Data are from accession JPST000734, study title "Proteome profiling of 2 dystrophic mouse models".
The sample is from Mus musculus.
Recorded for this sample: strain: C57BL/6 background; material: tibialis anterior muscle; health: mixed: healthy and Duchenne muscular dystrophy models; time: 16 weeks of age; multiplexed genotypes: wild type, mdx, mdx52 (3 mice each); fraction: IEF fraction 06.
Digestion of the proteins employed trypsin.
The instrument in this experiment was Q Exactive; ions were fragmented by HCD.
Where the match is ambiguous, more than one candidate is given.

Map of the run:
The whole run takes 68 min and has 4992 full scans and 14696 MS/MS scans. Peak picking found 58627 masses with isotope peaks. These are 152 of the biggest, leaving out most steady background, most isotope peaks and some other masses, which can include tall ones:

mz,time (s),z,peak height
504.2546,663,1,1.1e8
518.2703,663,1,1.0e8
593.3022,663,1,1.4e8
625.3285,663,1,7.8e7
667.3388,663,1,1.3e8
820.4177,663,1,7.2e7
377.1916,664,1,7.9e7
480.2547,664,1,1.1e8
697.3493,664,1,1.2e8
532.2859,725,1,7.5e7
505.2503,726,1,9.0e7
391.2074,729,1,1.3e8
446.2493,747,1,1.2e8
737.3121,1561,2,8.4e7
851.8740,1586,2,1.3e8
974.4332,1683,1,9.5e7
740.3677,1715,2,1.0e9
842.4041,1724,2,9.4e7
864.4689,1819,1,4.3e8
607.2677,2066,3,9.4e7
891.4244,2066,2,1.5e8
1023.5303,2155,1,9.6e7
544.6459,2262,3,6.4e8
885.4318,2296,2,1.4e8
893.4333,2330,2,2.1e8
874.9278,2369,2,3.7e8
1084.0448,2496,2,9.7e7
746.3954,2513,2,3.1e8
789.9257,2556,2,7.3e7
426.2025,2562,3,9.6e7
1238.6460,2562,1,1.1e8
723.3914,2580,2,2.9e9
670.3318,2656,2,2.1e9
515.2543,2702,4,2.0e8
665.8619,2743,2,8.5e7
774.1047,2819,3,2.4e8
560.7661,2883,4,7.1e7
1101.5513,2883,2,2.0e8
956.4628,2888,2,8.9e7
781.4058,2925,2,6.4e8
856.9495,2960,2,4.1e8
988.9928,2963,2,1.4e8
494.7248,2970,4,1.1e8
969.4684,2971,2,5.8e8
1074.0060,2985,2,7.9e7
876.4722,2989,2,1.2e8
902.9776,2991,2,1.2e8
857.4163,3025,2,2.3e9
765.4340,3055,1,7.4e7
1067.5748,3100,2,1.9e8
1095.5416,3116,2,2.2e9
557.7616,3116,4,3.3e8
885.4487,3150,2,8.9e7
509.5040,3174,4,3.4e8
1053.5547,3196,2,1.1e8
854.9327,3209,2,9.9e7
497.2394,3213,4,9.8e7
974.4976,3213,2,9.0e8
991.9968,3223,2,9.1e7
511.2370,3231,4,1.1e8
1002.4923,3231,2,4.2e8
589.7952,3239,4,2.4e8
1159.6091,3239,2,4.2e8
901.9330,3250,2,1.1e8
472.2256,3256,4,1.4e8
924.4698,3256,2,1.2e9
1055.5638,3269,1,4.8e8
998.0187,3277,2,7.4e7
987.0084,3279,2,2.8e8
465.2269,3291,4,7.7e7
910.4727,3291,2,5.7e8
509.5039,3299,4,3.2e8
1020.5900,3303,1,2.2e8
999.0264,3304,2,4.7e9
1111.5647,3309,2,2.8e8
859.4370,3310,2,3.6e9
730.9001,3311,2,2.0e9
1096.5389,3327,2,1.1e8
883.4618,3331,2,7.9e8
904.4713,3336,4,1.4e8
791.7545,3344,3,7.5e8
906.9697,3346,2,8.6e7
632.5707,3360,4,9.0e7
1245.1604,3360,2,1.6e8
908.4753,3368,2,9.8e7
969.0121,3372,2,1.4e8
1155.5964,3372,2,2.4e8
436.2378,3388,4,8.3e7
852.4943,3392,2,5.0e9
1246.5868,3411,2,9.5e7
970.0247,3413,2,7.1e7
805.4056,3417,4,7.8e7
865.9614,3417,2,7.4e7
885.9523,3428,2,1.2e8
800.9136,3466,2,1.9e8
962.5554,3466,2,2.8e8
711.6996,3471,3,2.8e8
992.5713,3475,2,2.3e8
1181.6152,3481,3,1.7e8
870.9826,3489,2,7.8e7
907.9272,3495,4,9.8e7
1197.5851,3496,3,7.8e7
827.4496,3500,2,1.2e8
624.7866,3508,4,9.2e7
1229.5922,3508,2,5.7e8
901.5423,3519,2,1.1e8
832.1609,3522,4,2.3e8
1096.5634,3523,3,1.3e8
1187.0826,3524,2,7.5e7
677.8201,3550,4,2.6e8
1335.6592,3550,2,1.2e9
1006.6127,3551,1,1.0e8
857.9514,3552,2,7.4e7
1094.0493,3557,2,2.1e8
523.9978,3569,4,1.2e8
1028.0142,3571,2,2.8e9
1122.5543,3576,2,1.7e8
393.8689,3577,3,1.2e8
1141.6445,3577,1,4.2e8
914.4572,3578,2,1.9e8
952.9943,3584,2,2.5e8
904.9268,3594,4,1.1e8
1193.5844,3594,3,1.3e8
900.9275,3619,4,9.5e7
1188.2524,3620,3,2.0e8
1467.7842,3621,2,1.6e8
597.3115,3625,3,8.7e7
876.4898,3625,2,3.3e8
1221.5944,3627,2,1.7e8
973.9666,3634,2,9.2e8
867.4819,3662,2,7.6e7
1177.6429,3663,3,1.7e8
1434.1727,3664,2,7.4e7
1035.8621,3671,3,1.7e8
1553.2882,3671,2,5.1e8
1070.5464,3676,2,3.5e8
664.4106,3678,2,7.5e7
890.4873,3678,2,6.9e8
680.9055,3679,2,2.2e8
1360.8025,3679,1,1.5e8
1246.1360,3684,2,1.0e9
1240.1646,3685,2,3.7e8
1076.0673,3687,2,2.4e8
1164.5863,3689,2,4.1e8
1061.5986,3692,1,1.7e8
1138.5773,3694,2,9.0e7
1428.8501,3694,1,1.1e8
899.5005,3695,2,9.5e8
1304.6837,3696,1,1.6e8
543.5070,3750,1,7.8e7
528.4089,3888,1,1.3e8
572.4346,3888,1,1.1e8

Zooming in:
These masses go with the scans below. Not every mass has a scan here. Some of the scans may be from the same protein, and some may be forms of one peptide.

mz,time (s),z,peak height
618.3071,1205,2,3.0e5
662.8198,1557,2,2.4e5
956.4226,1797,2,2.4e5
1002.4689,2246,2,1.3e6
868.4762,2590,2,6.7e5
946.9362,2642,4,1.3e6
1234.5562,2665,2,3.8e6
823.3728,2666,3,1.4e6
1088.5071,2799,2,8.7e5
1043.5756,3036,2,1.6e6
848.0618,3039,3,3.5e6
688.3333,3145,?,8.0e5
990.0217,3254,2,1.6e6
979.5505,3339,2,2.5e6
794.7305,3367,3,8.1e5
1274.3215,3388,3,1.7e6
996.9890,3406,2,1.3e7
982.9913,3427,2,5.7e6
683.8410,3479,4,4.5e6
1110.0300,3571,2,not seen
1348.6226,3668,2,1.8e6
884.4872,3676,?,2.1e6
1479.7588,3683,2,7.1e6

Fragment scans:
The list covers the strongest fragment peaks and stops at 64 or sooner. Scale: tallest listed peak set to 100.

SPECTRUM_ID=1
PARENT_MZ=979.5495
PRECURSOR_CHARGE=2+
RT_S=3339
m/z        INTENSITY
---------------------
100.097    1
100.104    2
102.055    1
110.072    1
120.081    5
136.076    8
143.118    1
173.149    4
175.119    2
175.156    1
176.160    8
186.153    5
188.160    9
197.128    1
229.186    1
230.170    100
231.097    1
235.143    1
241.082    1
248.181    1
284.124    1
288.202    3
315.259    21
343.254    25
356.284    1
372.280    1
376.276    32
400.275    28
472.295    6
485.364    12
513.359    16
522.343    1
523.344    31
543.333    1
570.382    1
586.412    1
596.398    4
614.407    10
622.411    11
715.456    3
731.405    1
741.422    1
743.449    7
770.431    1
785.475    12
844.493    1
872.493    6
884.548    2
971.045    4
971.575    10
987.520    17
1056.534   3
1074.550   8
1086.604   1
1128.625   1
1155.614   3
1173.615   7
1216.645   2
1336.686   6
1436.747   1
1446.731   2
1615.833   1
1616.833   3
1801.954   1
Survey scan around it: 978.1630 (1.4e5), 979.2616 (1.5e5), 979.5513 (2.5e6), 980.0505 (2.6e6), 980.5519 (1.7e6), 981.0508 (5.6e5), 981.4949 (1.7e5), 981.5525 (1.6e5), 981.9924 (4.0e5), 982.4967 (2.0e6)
Putative peptide: [+229.1629]-LGLTEEDSVYVFK[+229.1629]
Probability correct: 99%
Lower-ranked matches: none in contention
Explained peaks: 376.276 = y1+; 523.344 = y2+; 622.411 = y3+; 785.475 = y4+; 884.548 = y5+; 971.575 = y6+; 1086.604 = y7+; 1615.833 = y12+; 343.254 = b1+; 400.275 = b2+; 513.359 = b3+; 614.407 = b4+; 743.449 = b5+; 872.493 = b6+; 987.520 = b7+; 1074.550 = b8+; 1173.615 = b9+; 1336.686 = b10+; 596.398 = b4-H2O+; 1056.534 = b8-H2O+; 1155.614 = b9-H2O+; 315.259 = a1+; 372.280 = a2+; 485.364 = a3+; 586.412 = a4+; 715.456 = a5+; 844.493 = a6+; 231.097 = int(TE); 102.055 = Imm-E; 120.081 = Imm-F; 136.076 = Imm-Y; 230.170 = intact tag

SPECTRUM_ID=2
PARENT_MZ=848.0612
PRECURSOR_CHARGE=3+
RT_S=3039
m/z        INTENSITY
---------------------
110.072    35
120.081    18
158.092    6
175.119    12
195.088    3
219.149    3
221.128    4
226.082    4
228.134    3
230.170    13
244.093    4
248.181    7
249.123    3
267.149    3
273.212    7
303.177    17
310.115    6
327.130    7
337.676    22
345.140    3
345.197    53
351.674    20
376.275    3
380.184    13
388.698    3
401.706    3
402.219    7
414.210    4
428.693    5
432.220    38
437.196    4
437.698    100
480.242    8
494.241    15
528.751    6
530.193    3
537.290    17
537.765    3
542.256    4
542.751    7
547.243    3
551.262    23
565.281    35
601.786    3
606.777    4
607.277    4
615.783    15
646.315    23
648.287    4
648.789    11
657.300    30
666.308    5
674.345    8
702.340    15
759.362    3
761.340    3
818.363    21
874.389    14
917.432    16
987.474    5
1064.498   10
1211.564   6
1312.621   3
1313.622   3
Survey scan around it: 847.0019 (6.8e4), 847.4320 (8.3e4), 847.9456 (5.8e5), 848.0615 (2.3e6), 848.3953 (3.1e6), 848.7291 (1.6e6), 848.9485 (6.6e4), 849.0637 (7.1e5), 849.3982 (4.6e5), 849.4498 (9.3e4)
Putative peptide: [+229.1629]-N[+0.9840]GYHGDLNETFFVGDVDEGAR
Probability correct: 99%
Lower-ranked matches: none in contention
Explained peaks: 175.119 = y1+; 303.177 = y3+; 432.220 = y4+; 547.243 = y5+; 646.315 = y6+; 761.340 = y7+; 818.363 = y8+; 917.432 = y9+; 1064.498 = y10+; 1211.564 = y11+; 1312.621 = y12+; 345.197 = b1+; 402.219 = b2+; 565.281 = b3+; 702.340 = b4+; 351.674 = b4++; 759.362 = b5+; 380.184 = b5++; 874.389 = b6+; 437.698 = b6++; 987.474 = b7+; 494.241 = b7++; 551.262 = b8++; 615.783 = b9++; 666.308 = b10++; 158.092 = y1-NH3+; 414.210 = y4-H2O+; 428.693 = b6-H2O++; 542.256 = b8-H2O++; 542.751 = b8-NH3++; 606.777 = b9-H2O++; 657.300 = b10-H2O++; 537.290 = a3+; 674.345 = a4+; 195.088 = int(HG); 221.128 = int(TF-CO); 226.082 = int(NE-H2O); 228.134 = int(LN); 244.093 = int(NE); 249.123 = int(TF); 310.115 = int(HGD); 327.130 = int(NET-H2O); 345.140 = int(NET); 110.072 = Imm-H; 120.081 = Imm-F; 230.170 = intact tag; 607.277 = b9-H2O++ isotope; 1313.622 = y12+ isotope

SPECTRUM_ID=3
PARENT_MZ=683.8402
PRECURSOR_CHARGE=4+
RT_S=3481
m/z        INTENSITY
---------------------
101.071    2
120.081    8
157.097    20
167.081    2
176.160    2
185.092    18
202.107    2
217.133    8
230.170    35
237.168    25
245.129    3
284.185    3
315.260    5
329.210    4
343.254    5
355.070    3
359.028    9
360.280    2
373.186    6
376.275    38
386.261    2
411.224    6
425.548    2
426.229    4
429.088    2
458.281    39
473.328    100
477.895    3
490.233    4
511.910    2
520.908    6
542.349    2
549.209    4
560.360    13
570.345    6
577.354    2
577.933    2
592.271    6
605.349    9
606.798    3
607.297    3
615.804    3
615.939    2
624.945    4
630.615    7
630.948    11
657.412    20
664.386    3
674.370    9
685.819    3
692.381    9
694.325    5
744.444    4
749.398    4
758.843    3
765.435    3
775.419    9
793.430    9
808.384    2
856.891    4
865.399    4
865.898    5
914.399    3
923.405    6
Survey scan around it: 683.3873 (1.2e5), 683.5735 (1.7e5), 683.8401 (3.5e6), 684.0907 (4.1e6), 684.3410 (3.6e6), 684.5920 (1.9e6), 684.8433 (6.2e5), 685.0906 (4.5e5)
Putative peptide: [+229.1629]-IDFSTPFQVEEVDDVSPSPK[+229.1629] with a calcium ion in place of two protons (+37.947 Da); the site is not settled
Probability correct: 90%
Lower-ranked matches: none in contention
Explained peaks: 376.275 = y1+; 473.328 = y2+; 237.168 = y2++; 560.360 = y3+; 657.412 = y4+; 329.210 = y4++; 744.444 = y5+; 343.254 = b1+; 458.281 = b2+; 605.349 = b3+; 692.381 = b4+; 793.430 = b5+; 542.349 = y3-H2O+; 490.233 = y7-NH3++; 674.370 = b4-H2O+; 775.419 = b5-H2O+; 315.260 = a1+; 577.354 = a3+; 664.386 = a4+; 765.435 = a5+; 157.097 = int(SP-CO); 167.081 = int(SP-H2O); 185.092 = int(SP); 217.133 = int(PF-CO); 245.129 = int(PF); 373.186 = int(PFQ); 101.071 = Imm-Q; 120.081 = Imm-F; 230.170 = intact tag

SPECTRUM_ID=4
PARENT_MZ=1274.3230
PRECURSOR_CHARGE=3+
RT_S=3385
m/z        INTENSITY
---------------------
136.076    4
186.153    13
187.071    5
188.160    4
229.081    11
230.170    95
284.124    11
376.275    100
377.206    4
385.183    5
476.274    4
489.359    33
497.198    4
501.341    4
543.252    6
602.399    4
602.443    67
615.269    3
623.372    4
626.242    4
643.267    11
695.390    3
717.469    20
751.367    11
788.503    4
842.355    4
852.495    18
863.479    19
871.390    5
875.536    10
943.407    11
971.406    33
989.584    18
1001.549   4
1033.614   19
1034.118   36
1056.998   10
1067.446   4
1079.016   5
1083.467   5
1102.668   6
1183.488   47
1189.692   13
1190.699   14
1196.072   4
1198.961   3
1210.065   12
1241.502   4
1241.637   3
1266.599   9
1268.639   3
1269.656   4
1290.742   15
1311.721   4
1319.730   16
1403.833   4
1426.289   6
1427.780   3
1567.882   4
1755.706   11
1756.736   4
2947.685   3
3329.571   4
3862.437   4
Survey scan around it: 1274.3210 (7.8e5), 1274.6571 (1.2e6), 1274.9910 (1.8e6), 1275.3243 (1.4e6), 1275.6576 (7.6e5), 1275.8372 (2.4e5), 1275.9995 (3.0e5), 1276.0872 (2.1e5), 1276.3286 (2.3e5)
Putative peptide: QREEQAEPDGTEVADK[+229.1629]AAYLQC[+57.0215]LNSADLLK[+229.1629]
Probability correct: 90%
Lower-ranked matches: none in contention
Explained peaks: 376.275 = y1+; 489.359 = y2+; 602.443 = y3+; 717.469 = y4+; 788.503 = y5+; 875.536 = y6+; 989.584 = y7+; 1102.668 = y8+; 543.252 = b4+; 871.390 = b7+; 1083.467 = b9+; 1268.639 = prec-NH3+++; 136.076 = Imm-Y; 230.170 = intact tag

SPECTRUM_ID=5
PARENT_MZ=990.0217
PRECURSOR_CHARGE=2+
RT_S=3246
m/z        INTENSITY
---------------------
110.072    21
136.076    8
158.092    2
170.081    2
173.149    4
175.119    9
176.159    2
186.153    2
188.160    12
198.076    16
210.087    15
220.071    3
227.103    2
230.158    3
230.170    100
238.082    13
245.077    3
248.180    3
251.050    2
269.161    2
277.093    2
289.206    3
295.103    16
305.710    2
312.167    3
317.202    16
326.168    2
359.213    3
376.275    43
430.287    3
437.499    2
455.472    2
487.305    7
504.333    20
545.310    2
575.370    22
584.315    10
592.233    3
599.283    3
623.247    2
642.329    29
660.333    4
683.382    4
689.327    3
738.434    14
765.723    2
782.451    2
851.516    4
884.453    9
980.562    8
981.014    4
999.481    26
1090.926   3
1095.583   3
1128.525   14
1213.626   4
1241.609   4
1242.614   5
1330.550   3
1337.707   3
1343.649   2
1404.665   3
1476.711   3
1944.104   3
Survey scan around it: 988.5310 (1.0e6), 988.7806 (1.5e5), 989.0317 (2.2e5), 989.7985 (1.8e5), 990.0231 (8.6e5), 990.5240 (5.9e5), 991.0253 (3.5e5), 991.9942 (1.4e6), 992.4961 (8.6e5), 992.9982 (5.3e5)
Putative peptide: [+229.1629]-SIDD[-18.0106]LEDELYAQK[+229.1629]
Probability correct: 85%
Lower-ranked matches: none in contention
Explained peaks: 376.275 = y1+; 504.333 = y2+; 575.370 = y3+; 738.434 = y4+; 851.516 = y5+; 980.562 = y6+; 1095.583 = y7+; 1337.707 = y9+; 317.202 = b1+; 430.287 = b2+; 545.310 = b3+; 642.329 = b4+; 884.453 = b6+; 999.481 = b7+; 1128.525 = b8+; 1241.609 = b9+; 1404.665 = b10+; 487.305 = y2-NH3+; 289.206 = a1+; 981.014 = prec-H2O++; 245.077 = int(ED); 136.076 = Imm-Y; 230.170 = intact tag; 1242.614 = b9+ isotope

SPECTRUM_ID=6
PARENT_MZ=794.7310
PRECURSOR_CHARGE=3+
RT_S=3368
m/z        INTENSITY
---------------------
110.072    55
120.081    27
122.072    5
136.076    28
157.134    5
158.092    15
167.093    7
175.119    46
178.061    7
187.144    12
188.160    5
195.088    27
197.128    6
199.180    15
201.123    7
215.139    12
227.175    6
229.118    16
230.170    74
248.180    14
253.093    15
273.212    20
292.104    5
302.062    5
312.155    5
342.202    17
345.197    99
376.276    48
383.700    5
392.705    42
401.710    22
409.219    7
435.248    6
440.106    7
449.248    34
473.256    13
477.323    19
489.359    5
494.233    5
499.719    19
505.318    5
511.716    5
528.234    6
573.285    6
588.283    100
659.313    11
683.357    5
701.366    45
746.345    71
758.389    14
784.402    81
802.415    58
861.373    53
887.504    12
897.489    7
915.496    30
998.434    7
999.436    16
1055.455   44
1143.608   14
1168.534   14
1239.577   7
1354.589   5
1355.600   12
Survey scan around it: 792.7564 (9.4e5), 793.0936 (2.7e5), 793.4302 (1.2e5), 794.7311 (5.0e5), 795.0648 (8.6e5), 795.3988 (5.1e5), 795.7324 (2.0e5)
Putative peptide: [+229.1629]-N[+0.9840]GADLTLLDALGHDSSYYAR
Probability correct: 99%
Lower-ranked matches: none in contention
Explained peaks: 175.119 = y1+; 409.219 = y3+; 659.313 = y5+; 746.345 = y6+; 861.373 = y7+; 998.434 = y8+; 499.719 = y8++; 1055.455 = y9+; 528.234 = y9++; 1168.534 = y10+; 1239.577 = y11+; 1354.589 = y12+; 345.197 = b1+; 473.256 = b3+; 588.283 = b4+; 701.366 = b5+; 802.415 = b6+; 915.496 = b7+; 1143.608 = b9+; 158.092 = y1-NH3+; 683.357 = b5-H2O+; 784.402 = b6-H2O+; 897.489 = b7-H2O+; 887.504 = a7+; 167.093 = int(GH-CO); 187.144 = int(LT-CO); 195.088 = int(GH); 197.128 = int(LT-H2O); 199.180 = int(LL-CO); 201.123 = int(DL-CO); 215.139 = int(LT); 227.175 = int(LL); 229.118 = int(DL); 253.093 = int(HD); 342.202 = int(LLD); 110.072 = Imm-H; 136.076 = Imm-Y; 230.170 = intact tag

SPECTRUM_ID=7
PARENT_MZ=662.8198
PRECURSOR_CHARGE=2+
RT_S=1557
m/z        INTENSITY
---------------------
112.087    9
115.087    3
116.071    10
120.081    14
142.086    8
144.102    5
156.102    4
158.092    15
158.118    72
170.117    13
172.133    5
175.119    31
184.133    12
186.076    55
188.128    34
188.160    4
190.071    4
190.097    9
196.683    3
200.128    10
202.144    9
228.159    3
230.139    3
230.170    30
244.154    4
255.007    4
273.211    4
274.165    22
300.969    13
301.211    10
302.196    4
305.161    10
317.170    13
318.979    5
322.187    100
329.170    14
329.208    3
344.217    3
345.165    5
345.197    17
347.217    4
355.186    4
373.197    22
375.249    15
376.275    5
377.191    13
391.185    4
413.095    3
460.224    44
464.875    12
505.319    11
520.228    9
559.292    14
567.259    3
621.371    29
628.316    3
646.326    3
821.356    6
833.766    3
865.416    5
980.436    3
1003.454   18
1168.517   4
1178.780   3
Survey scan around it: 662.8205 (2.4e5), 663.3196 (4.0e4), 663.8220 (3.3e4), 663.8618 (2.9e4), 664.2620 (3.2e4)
Putative peptide: [+229.1629]-DDVSNQDFR
Probability correct: 99%
Lower-ranked matches: none in contention
Explained peaks: 175.119 = y1+; 322.187 = y2+; 865.416 = y7+; 980.436 = y8+; 345.197 = b1+; 460.224 = b2+; 559.292 = b3+; 646.326 = b4+; 1003.454 = b7+; 158.092 = y1-NH3+; 305.161 = y2-NH3+; 628.316 = b4-H2O+; 112.087 = Imm-R-NH3; 120.081 = Imm-F; 230.170 = intact tag

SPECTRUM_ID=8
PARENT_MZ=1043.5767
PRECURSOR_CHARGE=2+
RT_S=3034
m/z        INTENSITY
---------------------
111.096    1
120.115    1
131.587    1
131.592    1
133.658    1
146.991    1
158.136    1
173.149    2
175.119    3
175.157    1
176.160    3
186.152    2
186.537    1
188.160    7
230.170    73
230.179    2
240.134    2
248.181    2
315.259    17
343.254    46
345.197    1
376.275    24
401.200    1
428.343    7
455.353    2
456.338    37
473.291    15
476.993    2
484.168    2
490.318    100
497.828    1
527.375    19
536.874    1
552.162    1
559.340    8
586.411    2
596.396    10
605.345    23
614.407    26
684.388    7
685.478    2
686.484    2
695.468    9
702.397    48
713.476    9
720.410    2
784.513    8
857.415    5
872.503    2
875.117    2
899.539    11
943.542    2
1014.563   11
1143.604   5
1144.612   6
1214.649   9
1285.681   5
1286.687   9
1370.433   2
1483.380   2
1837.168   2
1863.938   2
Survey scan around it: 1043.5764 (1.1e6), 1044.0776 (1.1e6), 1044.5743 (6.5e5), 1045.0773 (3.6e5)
Putative peptide: [+229.1629]-LIASVADDEAAVPN[+0.9840]NK[+229.1629]
Probability correct: 99%
Lower-ranked matches: none in contention
Explained peaks: 376.275 = y1+; 490.318 = y2+; 605.345 = y3+; 702.397 = y4+; 872.503 = y6+; 943.542 = y7+; 343.254 = b1+; 456.338 = b2+; 527.375 = b3+; 614.407 = b4+; 713.476 = b5+; 784.513 = b6+; 899.539 = b7+; 1014.563 = b8+; 1143.604 = b9+; 1214.649 = b10+; 1285.681 = b11+; 473.291 = y2-NH3+; 684.388 = y4-H2O+; 596.396 = b4-H2O+; 695.468 = b5-H2O+; 315.259 = a1+; 428.343 = a2+; 586.411 = a4+; 685.478 = a5+; 230.170 = intact tag; 1144.612 = b9+ isotope

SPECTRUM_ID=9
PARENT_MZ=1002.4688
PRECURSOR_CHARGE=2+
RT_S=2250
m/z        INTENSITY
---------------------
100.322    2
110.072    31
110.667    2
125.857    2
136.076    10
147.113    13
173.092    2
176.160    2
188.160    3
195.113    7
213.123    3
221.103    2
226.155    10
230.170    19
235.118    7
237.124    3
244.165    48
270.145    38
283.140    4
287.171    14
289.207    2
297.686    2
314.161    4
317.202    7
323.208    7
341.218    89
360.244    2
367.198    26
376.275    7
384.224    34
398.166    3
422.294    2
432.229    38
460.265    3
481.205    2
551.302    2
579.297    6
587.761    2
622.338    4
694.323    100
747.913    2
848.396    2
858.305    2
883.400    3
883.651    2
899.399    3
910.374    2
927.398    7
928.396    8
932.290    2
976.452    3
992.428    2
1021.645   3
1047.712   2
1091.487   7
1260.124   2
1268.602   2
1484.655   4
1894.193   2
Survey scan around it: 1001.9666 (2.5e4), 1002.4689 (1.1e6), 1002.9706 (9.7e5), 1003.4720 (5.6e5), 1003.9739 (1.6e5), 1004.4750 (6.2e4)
Putative peptide: no confident match

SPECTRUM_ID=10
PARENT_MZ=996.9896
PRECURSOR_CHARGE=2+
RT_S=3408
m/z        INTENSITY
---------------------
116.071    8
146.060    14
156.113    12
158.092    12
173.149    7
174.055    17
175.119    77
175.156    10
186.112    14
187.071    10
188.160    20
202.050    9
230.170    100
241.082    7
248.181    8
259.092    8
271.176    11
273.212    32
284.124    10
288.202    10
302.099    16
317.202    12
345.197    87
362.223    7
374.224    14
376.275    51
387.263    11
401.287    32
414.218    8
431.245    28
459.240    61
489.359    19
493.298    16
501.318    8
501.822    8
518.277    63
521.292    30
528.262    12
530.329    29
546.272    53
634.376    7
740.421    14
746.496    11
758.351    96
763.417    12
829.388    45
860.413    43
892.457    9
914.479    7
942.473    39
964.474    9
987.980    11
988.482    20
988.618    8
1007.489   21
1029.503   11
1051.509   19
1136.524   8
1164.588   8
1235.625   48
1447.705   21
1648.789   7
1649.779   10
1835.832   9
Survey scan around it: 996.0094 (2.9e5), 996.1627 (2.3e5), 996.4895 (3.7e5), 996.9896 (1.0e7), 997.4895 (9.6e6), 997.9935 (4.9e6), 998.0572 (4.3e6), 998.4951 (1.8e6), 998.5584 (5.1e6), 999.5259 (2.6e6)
Putative peptide: [+229.1629]-DNSPDALSSW[+31.9898]EELLR
Probability correct: 85%
Lower-ranked matches: none in contention
Explained peaks: 175.119 = y1+; 288.202 = y2+; 401.287 = y3+; 530.329 = y4+; 964.474 = y7+; 1051.509 = y8+; 1164.588 = y9+; 1235.625 = y10+; 1447.705 = y12+; 1648.789 = y14+; 345.197 = b1+; 459.240 = b2+; 546.272 = b3+; 758.351 = b5+; 829.388 = b6+; 942.473 = b7+; 1029.503 = b8+; 158.092 = y1-NH3+; 271.176 = y2-NH3+; 860.413 = y6-NH3+; 528.262 = b3-H2O+; 317.202 = a1+; 431.245 = a2+; 518.277 = a3+; 914.479 = a7+; 987.980 = prec-H2O++; 988.482 = prec-NH3++; 187.071 = int(DA); 241.082 = int(EE-H2O); 259.092 = int(EE); 284.124 = int(PDA); 230.170 = intact tag; 1649.779 = y14+ isotope

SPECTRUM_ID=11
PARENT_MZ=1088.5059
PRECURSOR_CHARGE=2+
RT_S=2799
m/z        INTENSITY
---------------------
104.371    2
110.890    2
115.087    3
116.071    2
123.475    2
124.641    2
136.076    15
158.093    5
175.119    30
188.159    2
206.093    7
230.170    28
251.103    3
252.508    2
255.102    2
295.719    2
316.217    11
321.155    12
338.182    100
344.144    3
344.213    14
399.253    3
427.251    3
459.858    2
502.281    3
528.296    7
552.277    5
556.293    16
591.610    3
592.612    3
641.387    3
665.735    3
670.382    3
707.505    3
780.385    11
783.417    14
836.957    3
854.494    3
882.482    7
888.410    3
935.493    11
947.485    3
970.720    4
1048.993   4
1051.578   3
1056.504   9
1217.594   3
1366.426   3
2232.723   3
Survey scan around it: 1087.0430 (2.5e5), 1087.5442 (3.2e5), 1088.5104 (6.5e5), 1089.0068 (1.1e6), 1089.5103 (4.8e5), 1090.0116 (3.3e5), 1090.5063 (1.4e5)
Putative peptide: [+229.1629]-NM[+15.9949]ELNVYGDDVEVDYR
Probability correct: 90%
Lower-ranked matches: none in contention
Explained peaks: 175.119 = y1+; 338.182 = y2+; 552.277 = y4+; 780.385 = y6+; 344.213 = b1+; 158.093 = y1-NH3+; 321.155 = y2-NH3+; 427.251 = b2-CH4SO+; 556.293 = b3-CH4SO+; 783.417 = b5-CH4SO+; 882.482 = b6-CH4SO+; 1217.594 = b9-CH4SO+; 316.217 = a1+; 1056.504 = prec-CH4SO++; 344.144 = int(DVE); 136.076 = Imm-Y; 230.170 = intact tag

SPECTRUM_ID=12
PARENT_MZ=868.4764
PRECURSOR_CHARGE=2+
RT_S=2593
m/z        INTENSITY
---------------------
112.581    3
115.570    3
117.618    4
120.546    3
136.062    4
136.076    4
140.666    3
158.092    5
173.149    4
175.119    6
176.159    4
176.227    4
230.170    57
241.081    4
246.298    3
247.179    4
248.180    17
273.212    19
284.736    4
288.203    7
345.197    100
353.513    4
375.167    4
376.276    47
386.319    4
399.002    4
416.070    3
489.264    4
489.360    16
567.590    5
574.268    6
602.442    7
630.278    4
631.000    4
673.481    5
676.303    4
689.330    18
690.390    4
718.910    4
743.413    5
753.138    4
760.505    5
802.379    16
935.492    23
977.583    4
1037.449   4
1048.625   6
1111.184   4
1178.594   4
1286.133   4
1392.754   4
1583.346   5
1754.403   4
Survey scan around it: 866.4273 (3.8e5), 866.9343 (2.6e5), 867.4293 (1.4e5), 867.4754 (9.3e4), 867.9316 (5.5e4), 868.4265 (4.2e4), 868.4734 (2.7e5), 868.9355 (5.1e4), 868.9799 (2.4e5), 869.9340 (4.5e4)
Putative peptide: [+229.1629]-DTAGDASESALLK[+229.1629]
Probability correct: 99%
Lower-ranked matches: none in contention
Explained peaks: 376.276 = y1+; 489.360 = y2+; 602.442 = y3+; 673.481 = y4+; 760.505 = y5+; 345.197 = b1+; 689.330 = b5+; 230.170 = intact tag

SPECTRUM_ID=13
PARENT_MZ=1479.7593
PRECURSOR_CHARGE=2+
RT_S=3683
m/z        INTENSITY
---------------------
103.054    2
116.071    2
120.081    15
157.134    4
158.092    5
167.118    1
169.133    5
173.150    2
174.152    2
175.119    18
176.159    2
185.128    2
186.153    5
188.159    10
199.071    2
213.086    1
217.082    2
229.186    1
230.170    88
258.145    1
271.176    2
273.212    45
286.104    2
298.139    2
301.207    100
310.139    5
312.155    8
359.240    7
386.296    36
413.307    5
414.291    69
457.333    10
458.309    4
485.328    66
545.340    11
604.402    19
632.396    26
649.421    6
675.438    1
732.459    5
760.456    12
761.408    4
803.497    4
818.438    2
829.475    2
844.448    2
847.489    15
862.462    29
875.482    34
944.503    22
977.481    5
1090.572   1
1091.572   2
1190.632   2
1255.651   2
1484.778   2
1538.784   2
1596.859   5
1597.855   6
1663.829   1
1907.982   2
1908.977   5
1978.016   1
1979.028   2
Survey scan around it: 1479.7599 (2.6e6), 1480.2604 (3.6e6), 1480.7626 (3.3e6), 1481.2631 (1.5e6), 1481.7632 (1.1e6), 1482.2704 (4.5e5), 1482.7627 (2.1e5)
Putative peptide: [+229.1629]-AIAFQDC[+57.0215]P[+15.9949]VDLFFVLDTSESVALR
Probability correct: 70%
Lower-ranked matches: none in contention
Explained peaks: 175.119 = y1+; 359.240 = y3+; 458.309 = y4+; 545.340 = y5+; 761.408 = y7+; 862.462 = y8+; 977.481 = y9+; 1090.572 = y10+; 1596.859 = y14+; 301.207 = b1+; 414.291 = b2+; 485.328 = b3+; 632.396 = b4+; 760.456 = b5+; 875.482 = b6+; 158.092 = y1-NH3+; 271.176 = y2-NH3+; 844.448 = y8-H2O+; 273.212 = a1+; 386.296 = a2+; 457.333 = a3+; 604.402 = a4+; 732.459 = a5+; 847.489 = a6+; 157.134 = int(IA-CO); 185.128 = int(IA); 199.071 = int(DT-H2O); 217.082 = int(DT); 258.145 = int(SVA); 120.081 = Imm-F; 230.170 = intact tag; 1091.572 = y10+ isotope; 1597.855 = y14+ isotope

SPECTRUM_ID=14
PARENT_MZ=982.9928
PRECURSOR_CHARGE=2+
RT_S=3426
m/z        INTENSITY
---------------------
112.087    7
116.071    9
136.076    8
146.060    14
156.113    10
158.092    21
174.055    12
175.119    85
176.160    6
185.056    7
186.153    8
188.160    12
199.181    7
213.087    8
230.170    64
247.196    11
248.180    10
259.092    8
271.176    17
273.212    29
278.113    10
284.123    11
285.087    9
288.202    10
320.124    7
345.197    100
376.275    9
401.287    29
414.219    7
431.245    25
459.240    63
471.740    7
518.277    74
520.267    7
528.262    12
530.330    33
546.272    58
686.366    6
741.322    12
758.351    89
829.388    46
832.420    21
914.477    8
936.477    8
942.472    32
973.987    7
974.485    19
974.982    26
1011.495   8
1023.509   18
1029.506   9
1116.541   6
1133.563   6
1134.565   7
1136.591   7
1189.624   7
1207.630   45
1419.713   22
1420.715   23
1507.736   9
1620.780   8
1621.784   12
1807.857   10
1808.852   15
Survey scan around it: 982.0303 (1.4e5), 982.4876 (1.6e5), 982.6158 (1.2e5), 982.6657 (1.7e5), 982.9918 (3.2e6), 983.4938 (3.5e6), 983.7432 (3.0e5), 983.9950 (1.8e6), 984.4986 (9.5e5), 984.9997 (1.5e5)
Compared with scan 10, the neutral mass is about 27.99 Da lighter. The peaks in common include scan 10's b5+, b6+, b7+, b8+, y1+, y2+, y3+ and y4+. Shifted by that mass: scan 10's y7+ to 936.477, y8+ to 1023.509, y9+ to 1136.591, y10+ to 1207.630, y12+ to 1419.713.
Putative peptide: [+229.1629]-DNSPDALSSW[+3.9949]EELLR
Probability correct: 90%
Lower-ranked matches: none in contention
Explained peaks: 175.119 = y1+; 288.202 = y2+; 401.287 = y3+; 530.330 = y4+; 936.477 = y7+; 1023.509 = y8+; 1136.591 = y9+; 1207.630 = y10+; 1419.713 = y12+; 1620.780 = y14+; 345.197 = b1+; 459.240 = b2+; 546.272 = b3+; 758.351 = b5+; 829.388 = b6+; 942.472 = b7+; 1029.506 = b8+; 1116.541 = b9+; 158.092 = y1-NH3+; 271.176 = y2-NH3+; 832.420 = y6-NH3+; 1189.624 = y10-H2O+; 528.262 = b3-H2O+; 741.322 = b5-NH3+; 1011.495 = b8-H2O+; 431.245 = a2+; 518.277 = a3+; 914.477 = a7+; 973.987 = prec-H2O++; 974.485 = prec-NH3++; 213.087 = int(PD); 259.092 = int(EE); 278.113 = int(SW[+3.9949]); 284.123 = int(PDA); 320.124 = int(W[+3.9949]E); 112.087 = Imm-R-NH3; 230.170 = intact tag; 974.982 = prec-NH3++ isotope; 1420.715 = y12+ isotope; 1621.784 = y14+ isotope

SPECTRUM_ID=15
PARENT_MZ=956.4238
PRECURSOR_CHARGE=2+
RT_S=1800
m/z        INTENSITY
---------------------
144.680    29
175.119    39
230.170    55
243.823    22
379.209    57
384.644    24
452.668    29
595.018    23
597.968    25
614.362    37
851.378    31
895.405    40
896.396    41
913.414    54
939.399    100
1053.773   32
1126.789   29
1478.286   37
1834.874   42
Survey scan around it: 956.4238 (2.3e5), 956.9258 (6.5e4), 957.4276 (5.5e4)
Putative peptide: no reliable match

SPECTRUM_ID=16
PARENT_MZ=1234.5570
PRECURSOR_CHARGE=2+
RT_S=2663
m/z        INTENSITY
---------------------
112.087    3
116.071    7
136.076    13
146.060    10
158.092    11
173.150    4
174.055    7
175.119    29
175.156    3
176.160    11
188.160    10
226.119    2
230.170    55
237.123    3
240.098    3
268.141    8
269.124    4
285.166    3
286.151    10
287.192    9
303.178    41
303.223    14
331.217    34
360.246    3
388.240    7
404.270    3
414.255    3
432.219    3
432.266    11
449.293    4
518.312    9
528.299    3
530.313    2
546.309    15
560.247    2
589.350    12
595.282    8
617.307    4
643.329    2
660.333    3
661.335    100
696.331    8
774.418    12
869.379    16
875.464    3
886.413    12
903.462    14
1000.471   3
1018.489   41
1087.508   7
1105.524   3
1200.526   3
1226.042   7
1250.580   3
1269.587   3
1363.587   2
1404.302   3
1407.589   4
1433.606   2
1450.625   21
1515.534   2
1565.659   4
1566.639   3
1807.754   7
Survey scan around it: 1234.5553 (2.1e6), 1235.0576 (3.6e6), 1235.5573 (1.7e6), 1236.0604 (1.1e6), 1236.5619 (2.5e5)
Putative peptide: [+229.1629]-TTNDLEDSYGQEW[+3.9949]TYEQR
Probability correct: 90%
Lower-ranked matches: none in contention
Explained peaks: 175.119 = y1+; 303.178 = y2+; 432.219 = y3+; 595.282 = y4+; 696.331 = y5+; 886.413 = y6+; 1200.526 = y9+; 1363.587 = y10+; 1450.625 = y11+; 1565.659 = y12+; 331.217 = b1+; 432.266 = b2+; 546.309 = b3+; 661.335 = b4+; 774.418 = b5+; 903.462 = b6+; 1018.489 = b7+; 1105.524 = b8+; 158.092 = y1-NH3+; 285.166 = y2-H2O+; 286.151 = y2-NH3+; 869.379 = y6-NH3+; 1433.606 = y11-NH3+; 414.255 = b2-H2O+; 528.299 = b3-H2O+; 643.329 = b4-H2O+; 1000.471 = b7-H2O+; 1087.508 = b8-H2O+; 1250.580 = b9-H2O+; 303.223 = a1+; 404.270 = a2+; 518.312 = a3+; 875.464 = a6+; 1226.042 = prec-NH3++; 112.087 = Imm-R-NH3; 136.076 = Imm-Y; 230.170 = intact tag

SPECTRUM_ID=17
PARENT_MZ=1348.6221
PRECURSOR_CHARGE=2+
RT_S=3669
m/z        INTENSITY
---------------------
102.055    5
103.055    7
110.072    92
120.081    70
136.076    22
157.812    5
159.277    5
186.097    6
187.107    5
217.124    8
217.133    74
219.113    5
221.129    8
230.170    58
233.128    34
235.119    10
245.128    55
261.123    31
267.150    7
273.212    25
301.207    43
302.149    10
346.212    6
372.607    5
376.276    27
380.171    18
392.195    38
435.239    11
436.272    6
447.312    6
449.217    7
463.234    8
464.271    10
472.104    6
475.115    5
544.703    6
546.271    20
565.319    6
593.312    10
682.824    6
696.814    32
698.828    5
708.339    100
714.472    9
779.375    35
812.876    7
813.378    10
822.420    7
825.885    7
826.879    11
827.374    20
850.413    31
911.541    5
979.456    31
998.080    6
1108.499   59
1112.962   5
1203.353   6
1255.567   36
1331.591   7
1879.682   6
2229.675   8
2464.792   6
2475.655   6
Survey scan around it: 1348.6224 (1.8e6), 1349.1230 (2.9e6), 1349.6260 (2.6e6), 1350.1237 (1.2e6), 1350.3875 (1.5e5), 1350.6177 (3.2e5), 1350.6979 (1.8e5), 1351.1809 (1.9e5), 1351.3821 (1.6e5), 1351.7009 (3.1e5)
Putative peptide: [+229.1629]-AYEDAAEEFHPYIPFFATFDS
Probability correct: 99%
Lower-ranked matches: none in contention
Explained peaks: 301.207 = b1+; 464.271 = b2+; 593.312 = b3+; 708.339 = b4+; 779.375 = b5+; 850.413 = b6+; 979.456 = b7+; 1108.499 = b8+; 1255.567 = b9+; 696.814 = b10++; 826.879 = b12++; 273.212 = a1+; 436.272 = a2+; 565.319 = a3+; 822.420 = a6+; 217.133 = int(PF-CO); 219.113 = int(FA); 233.128 = int(PY-CO); 235.119 = int(HP); 245.128 = int(PF); 261.123 = int(PY); 392.195 = int(PFF); 463.234 = int(PFFA); 102.055 = Imm-E; 110.072 = Imm-H; 120.081 = Imm-F; 136.076 = Imm-Y; 230.170 = intact tag; 827.374 = b12++ isotope

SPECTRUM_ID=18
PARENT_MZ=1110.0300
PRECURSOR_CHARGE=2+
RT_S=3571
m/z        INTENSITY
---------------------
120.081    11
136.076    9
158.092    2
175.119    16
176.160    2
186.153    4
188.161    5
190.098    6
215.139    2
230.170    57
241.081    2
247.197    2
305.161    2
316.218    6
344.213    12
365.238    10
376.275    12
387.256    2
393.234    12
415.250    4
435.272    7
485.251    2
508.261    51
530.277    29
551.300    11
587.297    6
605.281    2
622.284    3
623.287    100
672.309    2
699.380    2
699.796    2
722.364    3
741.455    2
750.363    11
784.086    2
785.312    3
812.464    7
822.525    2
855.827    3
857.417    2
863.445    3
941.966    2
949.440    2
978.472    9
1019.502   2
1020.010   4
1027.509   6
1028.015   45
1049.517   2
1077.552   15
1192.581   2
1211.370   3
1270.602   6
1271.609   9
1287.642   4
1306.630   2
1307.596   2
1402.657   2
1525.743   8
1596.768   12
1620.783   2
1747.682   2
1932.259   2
Putative peptide: [+229.1629]-YDDPPDW[+31.9898]QEILTYFR
Probability correct: 85%
Lower-ranked matches: none in contention
Explained peaks: 175.119 = y1+; 485.251 = y3+; 699.380 = y5+; 812.464 = y6+; 1287.642 = y9+; 1402.657 = y10+; 750.363 = y11++; 1596.768 = y12+; 393.234 = b1+; 508.261 = b2+; 623.287 = b3+; 158.092 = y1-NH3+; 305.161 = y2-NH3+; 1270.602 = y9-NH3+; 605.281 = b3-H2O+; 365.238 = a1+; 215.139 = int(LT); 785.312 = int(PPDW[+31.9898]QE); 120.081 = Imm-F; 136.076 = Imm-Y; 230.170 = intact tag

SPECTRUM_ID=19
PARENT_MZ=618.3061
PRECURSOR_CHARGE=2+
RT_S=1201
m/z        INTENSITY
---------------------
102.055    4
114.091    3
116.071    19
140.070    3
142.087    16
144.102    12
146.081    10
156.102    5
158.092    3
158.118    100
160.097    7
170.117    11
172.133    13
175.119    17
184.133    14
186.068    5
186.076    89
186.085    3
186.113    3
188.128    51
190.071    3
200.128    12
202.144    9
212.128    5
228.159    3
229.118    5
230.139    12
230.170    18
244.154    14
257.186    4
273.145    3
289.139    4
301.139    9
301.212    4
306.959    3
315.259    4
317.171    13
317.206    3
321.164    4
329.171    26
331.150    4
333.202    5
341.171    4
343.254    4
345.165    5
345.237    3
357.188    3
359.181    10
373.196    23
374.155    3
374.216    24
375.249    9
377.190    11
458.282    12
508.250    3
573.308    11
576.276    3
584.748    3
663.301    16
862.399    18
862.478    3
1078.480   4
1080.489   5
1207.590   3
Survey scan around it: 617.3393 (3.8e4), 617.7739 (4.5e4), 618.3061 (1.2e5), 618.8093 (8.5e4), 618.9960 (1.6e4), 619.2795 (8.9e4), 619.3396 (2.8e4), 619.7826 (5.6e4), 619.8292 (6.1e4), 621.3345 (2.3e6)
Putative peptide: [+229.1629]-LDDSSDQAR
Probability correct: 99%
Lower-ranked matches: none in contention
Explained peaks: 175.119 = y1+; 374.216 = y3+; 576.276 = y5+; 663.301 = y6+; 343.254 = b1+; 458.282 = b2+; 573.308 = b3+; 862.399 = b6+; 158.092 = y1-NH3+; 357.188 = y3-NH3+; 315.259 = a1+; 230.170 = intact tag

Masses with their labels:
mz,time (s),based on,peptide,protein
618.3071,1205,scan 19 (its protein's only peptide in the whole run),[+229.1629]-LDDSSDQAR,Ank3 (rests on one peptide)
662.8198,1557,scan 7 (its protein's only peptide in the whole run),[+229.1629]-DDVSNQDFR,Pla2g4e (rests on one peptide)
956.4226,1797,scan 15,not assigned,-
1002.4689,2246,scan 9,not assigned,-
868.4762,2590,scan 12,[+229.1629]-DTAGDASESALLK[+229.1629],Atp1a2
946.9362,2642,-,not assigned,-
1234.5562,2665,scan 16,[+229.1629]-TTNDLEDSYGQEW[+3.9949]TYEQR,Atp1a2
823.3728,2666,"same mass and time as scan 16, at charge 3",[+229.1629]-TTNDLEDSYGQEW[+3.9949]TYEQR,Atp1a2
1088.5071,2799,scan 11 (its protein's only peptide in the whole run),[+229.1629]-NM[+15.9949]ELNVYGDDVEVDYR,Pigk (rests on one peptide)
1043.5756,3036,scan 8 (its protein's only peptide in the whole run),[+229.1629]-LIASVADDEAAVPN[+0.9840]NK[+229.1629],Ldhb (rests on one peptide)
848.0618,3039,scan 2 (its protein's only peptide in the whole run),[+229.1629]-N[+0.9840]GYHGDLNETFFVGDVDEGAR,Metap1 (rests on one peptide)
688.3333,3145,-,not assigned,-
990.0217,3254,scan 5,[+229.1629]-SIDD[-18.0106]LEDELYAQK[+229.1629],Tpm1
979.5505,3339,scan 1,[+229.1629]-LGLTEEDSVYVFK[+229.1629],Casq1
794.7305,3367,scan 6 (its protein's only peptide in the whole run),[+229.1629]-N[+0.9840]GADLTLLDALGHDSSYYAR,Uaca (rests on one peptide)
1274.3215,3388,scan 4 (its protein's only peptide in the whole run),QREEQAEPDGTEVADK[+229.1629]AAYLQC[+57.0215]LNSADLLK[+229.1629],Myh8 (rests on one peptide)
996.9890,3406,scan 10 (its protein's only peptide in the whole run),[+229.1629]-DNSPDALSSW[+31.9898]EELLR,Pbxip1 (rests on one peptide)
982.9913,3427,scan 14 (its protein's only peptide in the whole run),[+229.1629]-DNSPDALSSW[+3.9949]EELLR,Pbxip1 (rests on one peptide)
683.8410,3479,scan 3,[+229.1629]-IDFSTPFQVEEVDDVSPSPK[+229.1629] with a calcium ion in place of two protons (+37.947 Da) (unlocalised),Synm
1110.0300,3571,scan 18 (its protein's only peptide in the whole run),[+229.1629]-YDDPPDW[+31.9898]QEILTYFR,Abce1 (rests on one peptide)
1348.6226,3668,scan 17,[+229.1629]-AYEDAAEEFHPYIPFFATFDS,Casq1
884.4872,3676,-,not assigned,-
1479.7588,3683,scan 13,[+229.1629]-AIAFQDC[+57.0215]P[+15.9949]VDLFFVLDTSESVALR (uncertain),"Col6a1, if the peptide is right"

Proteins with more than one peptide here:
- Scans 1 and 17: 2 peptides of Calsequestrin-1 (Casq1, O09165). These scans cover residues 121-133 and 196-216 of its 405 residues.
- Scans 12 and 16: 2 peptides of Sodium/potassium-transporting ATPase subunit alpha-2 (Atp1a2, Q6PIE5). These scans cover residues 444-456 and 891-908 of its 1020 residues.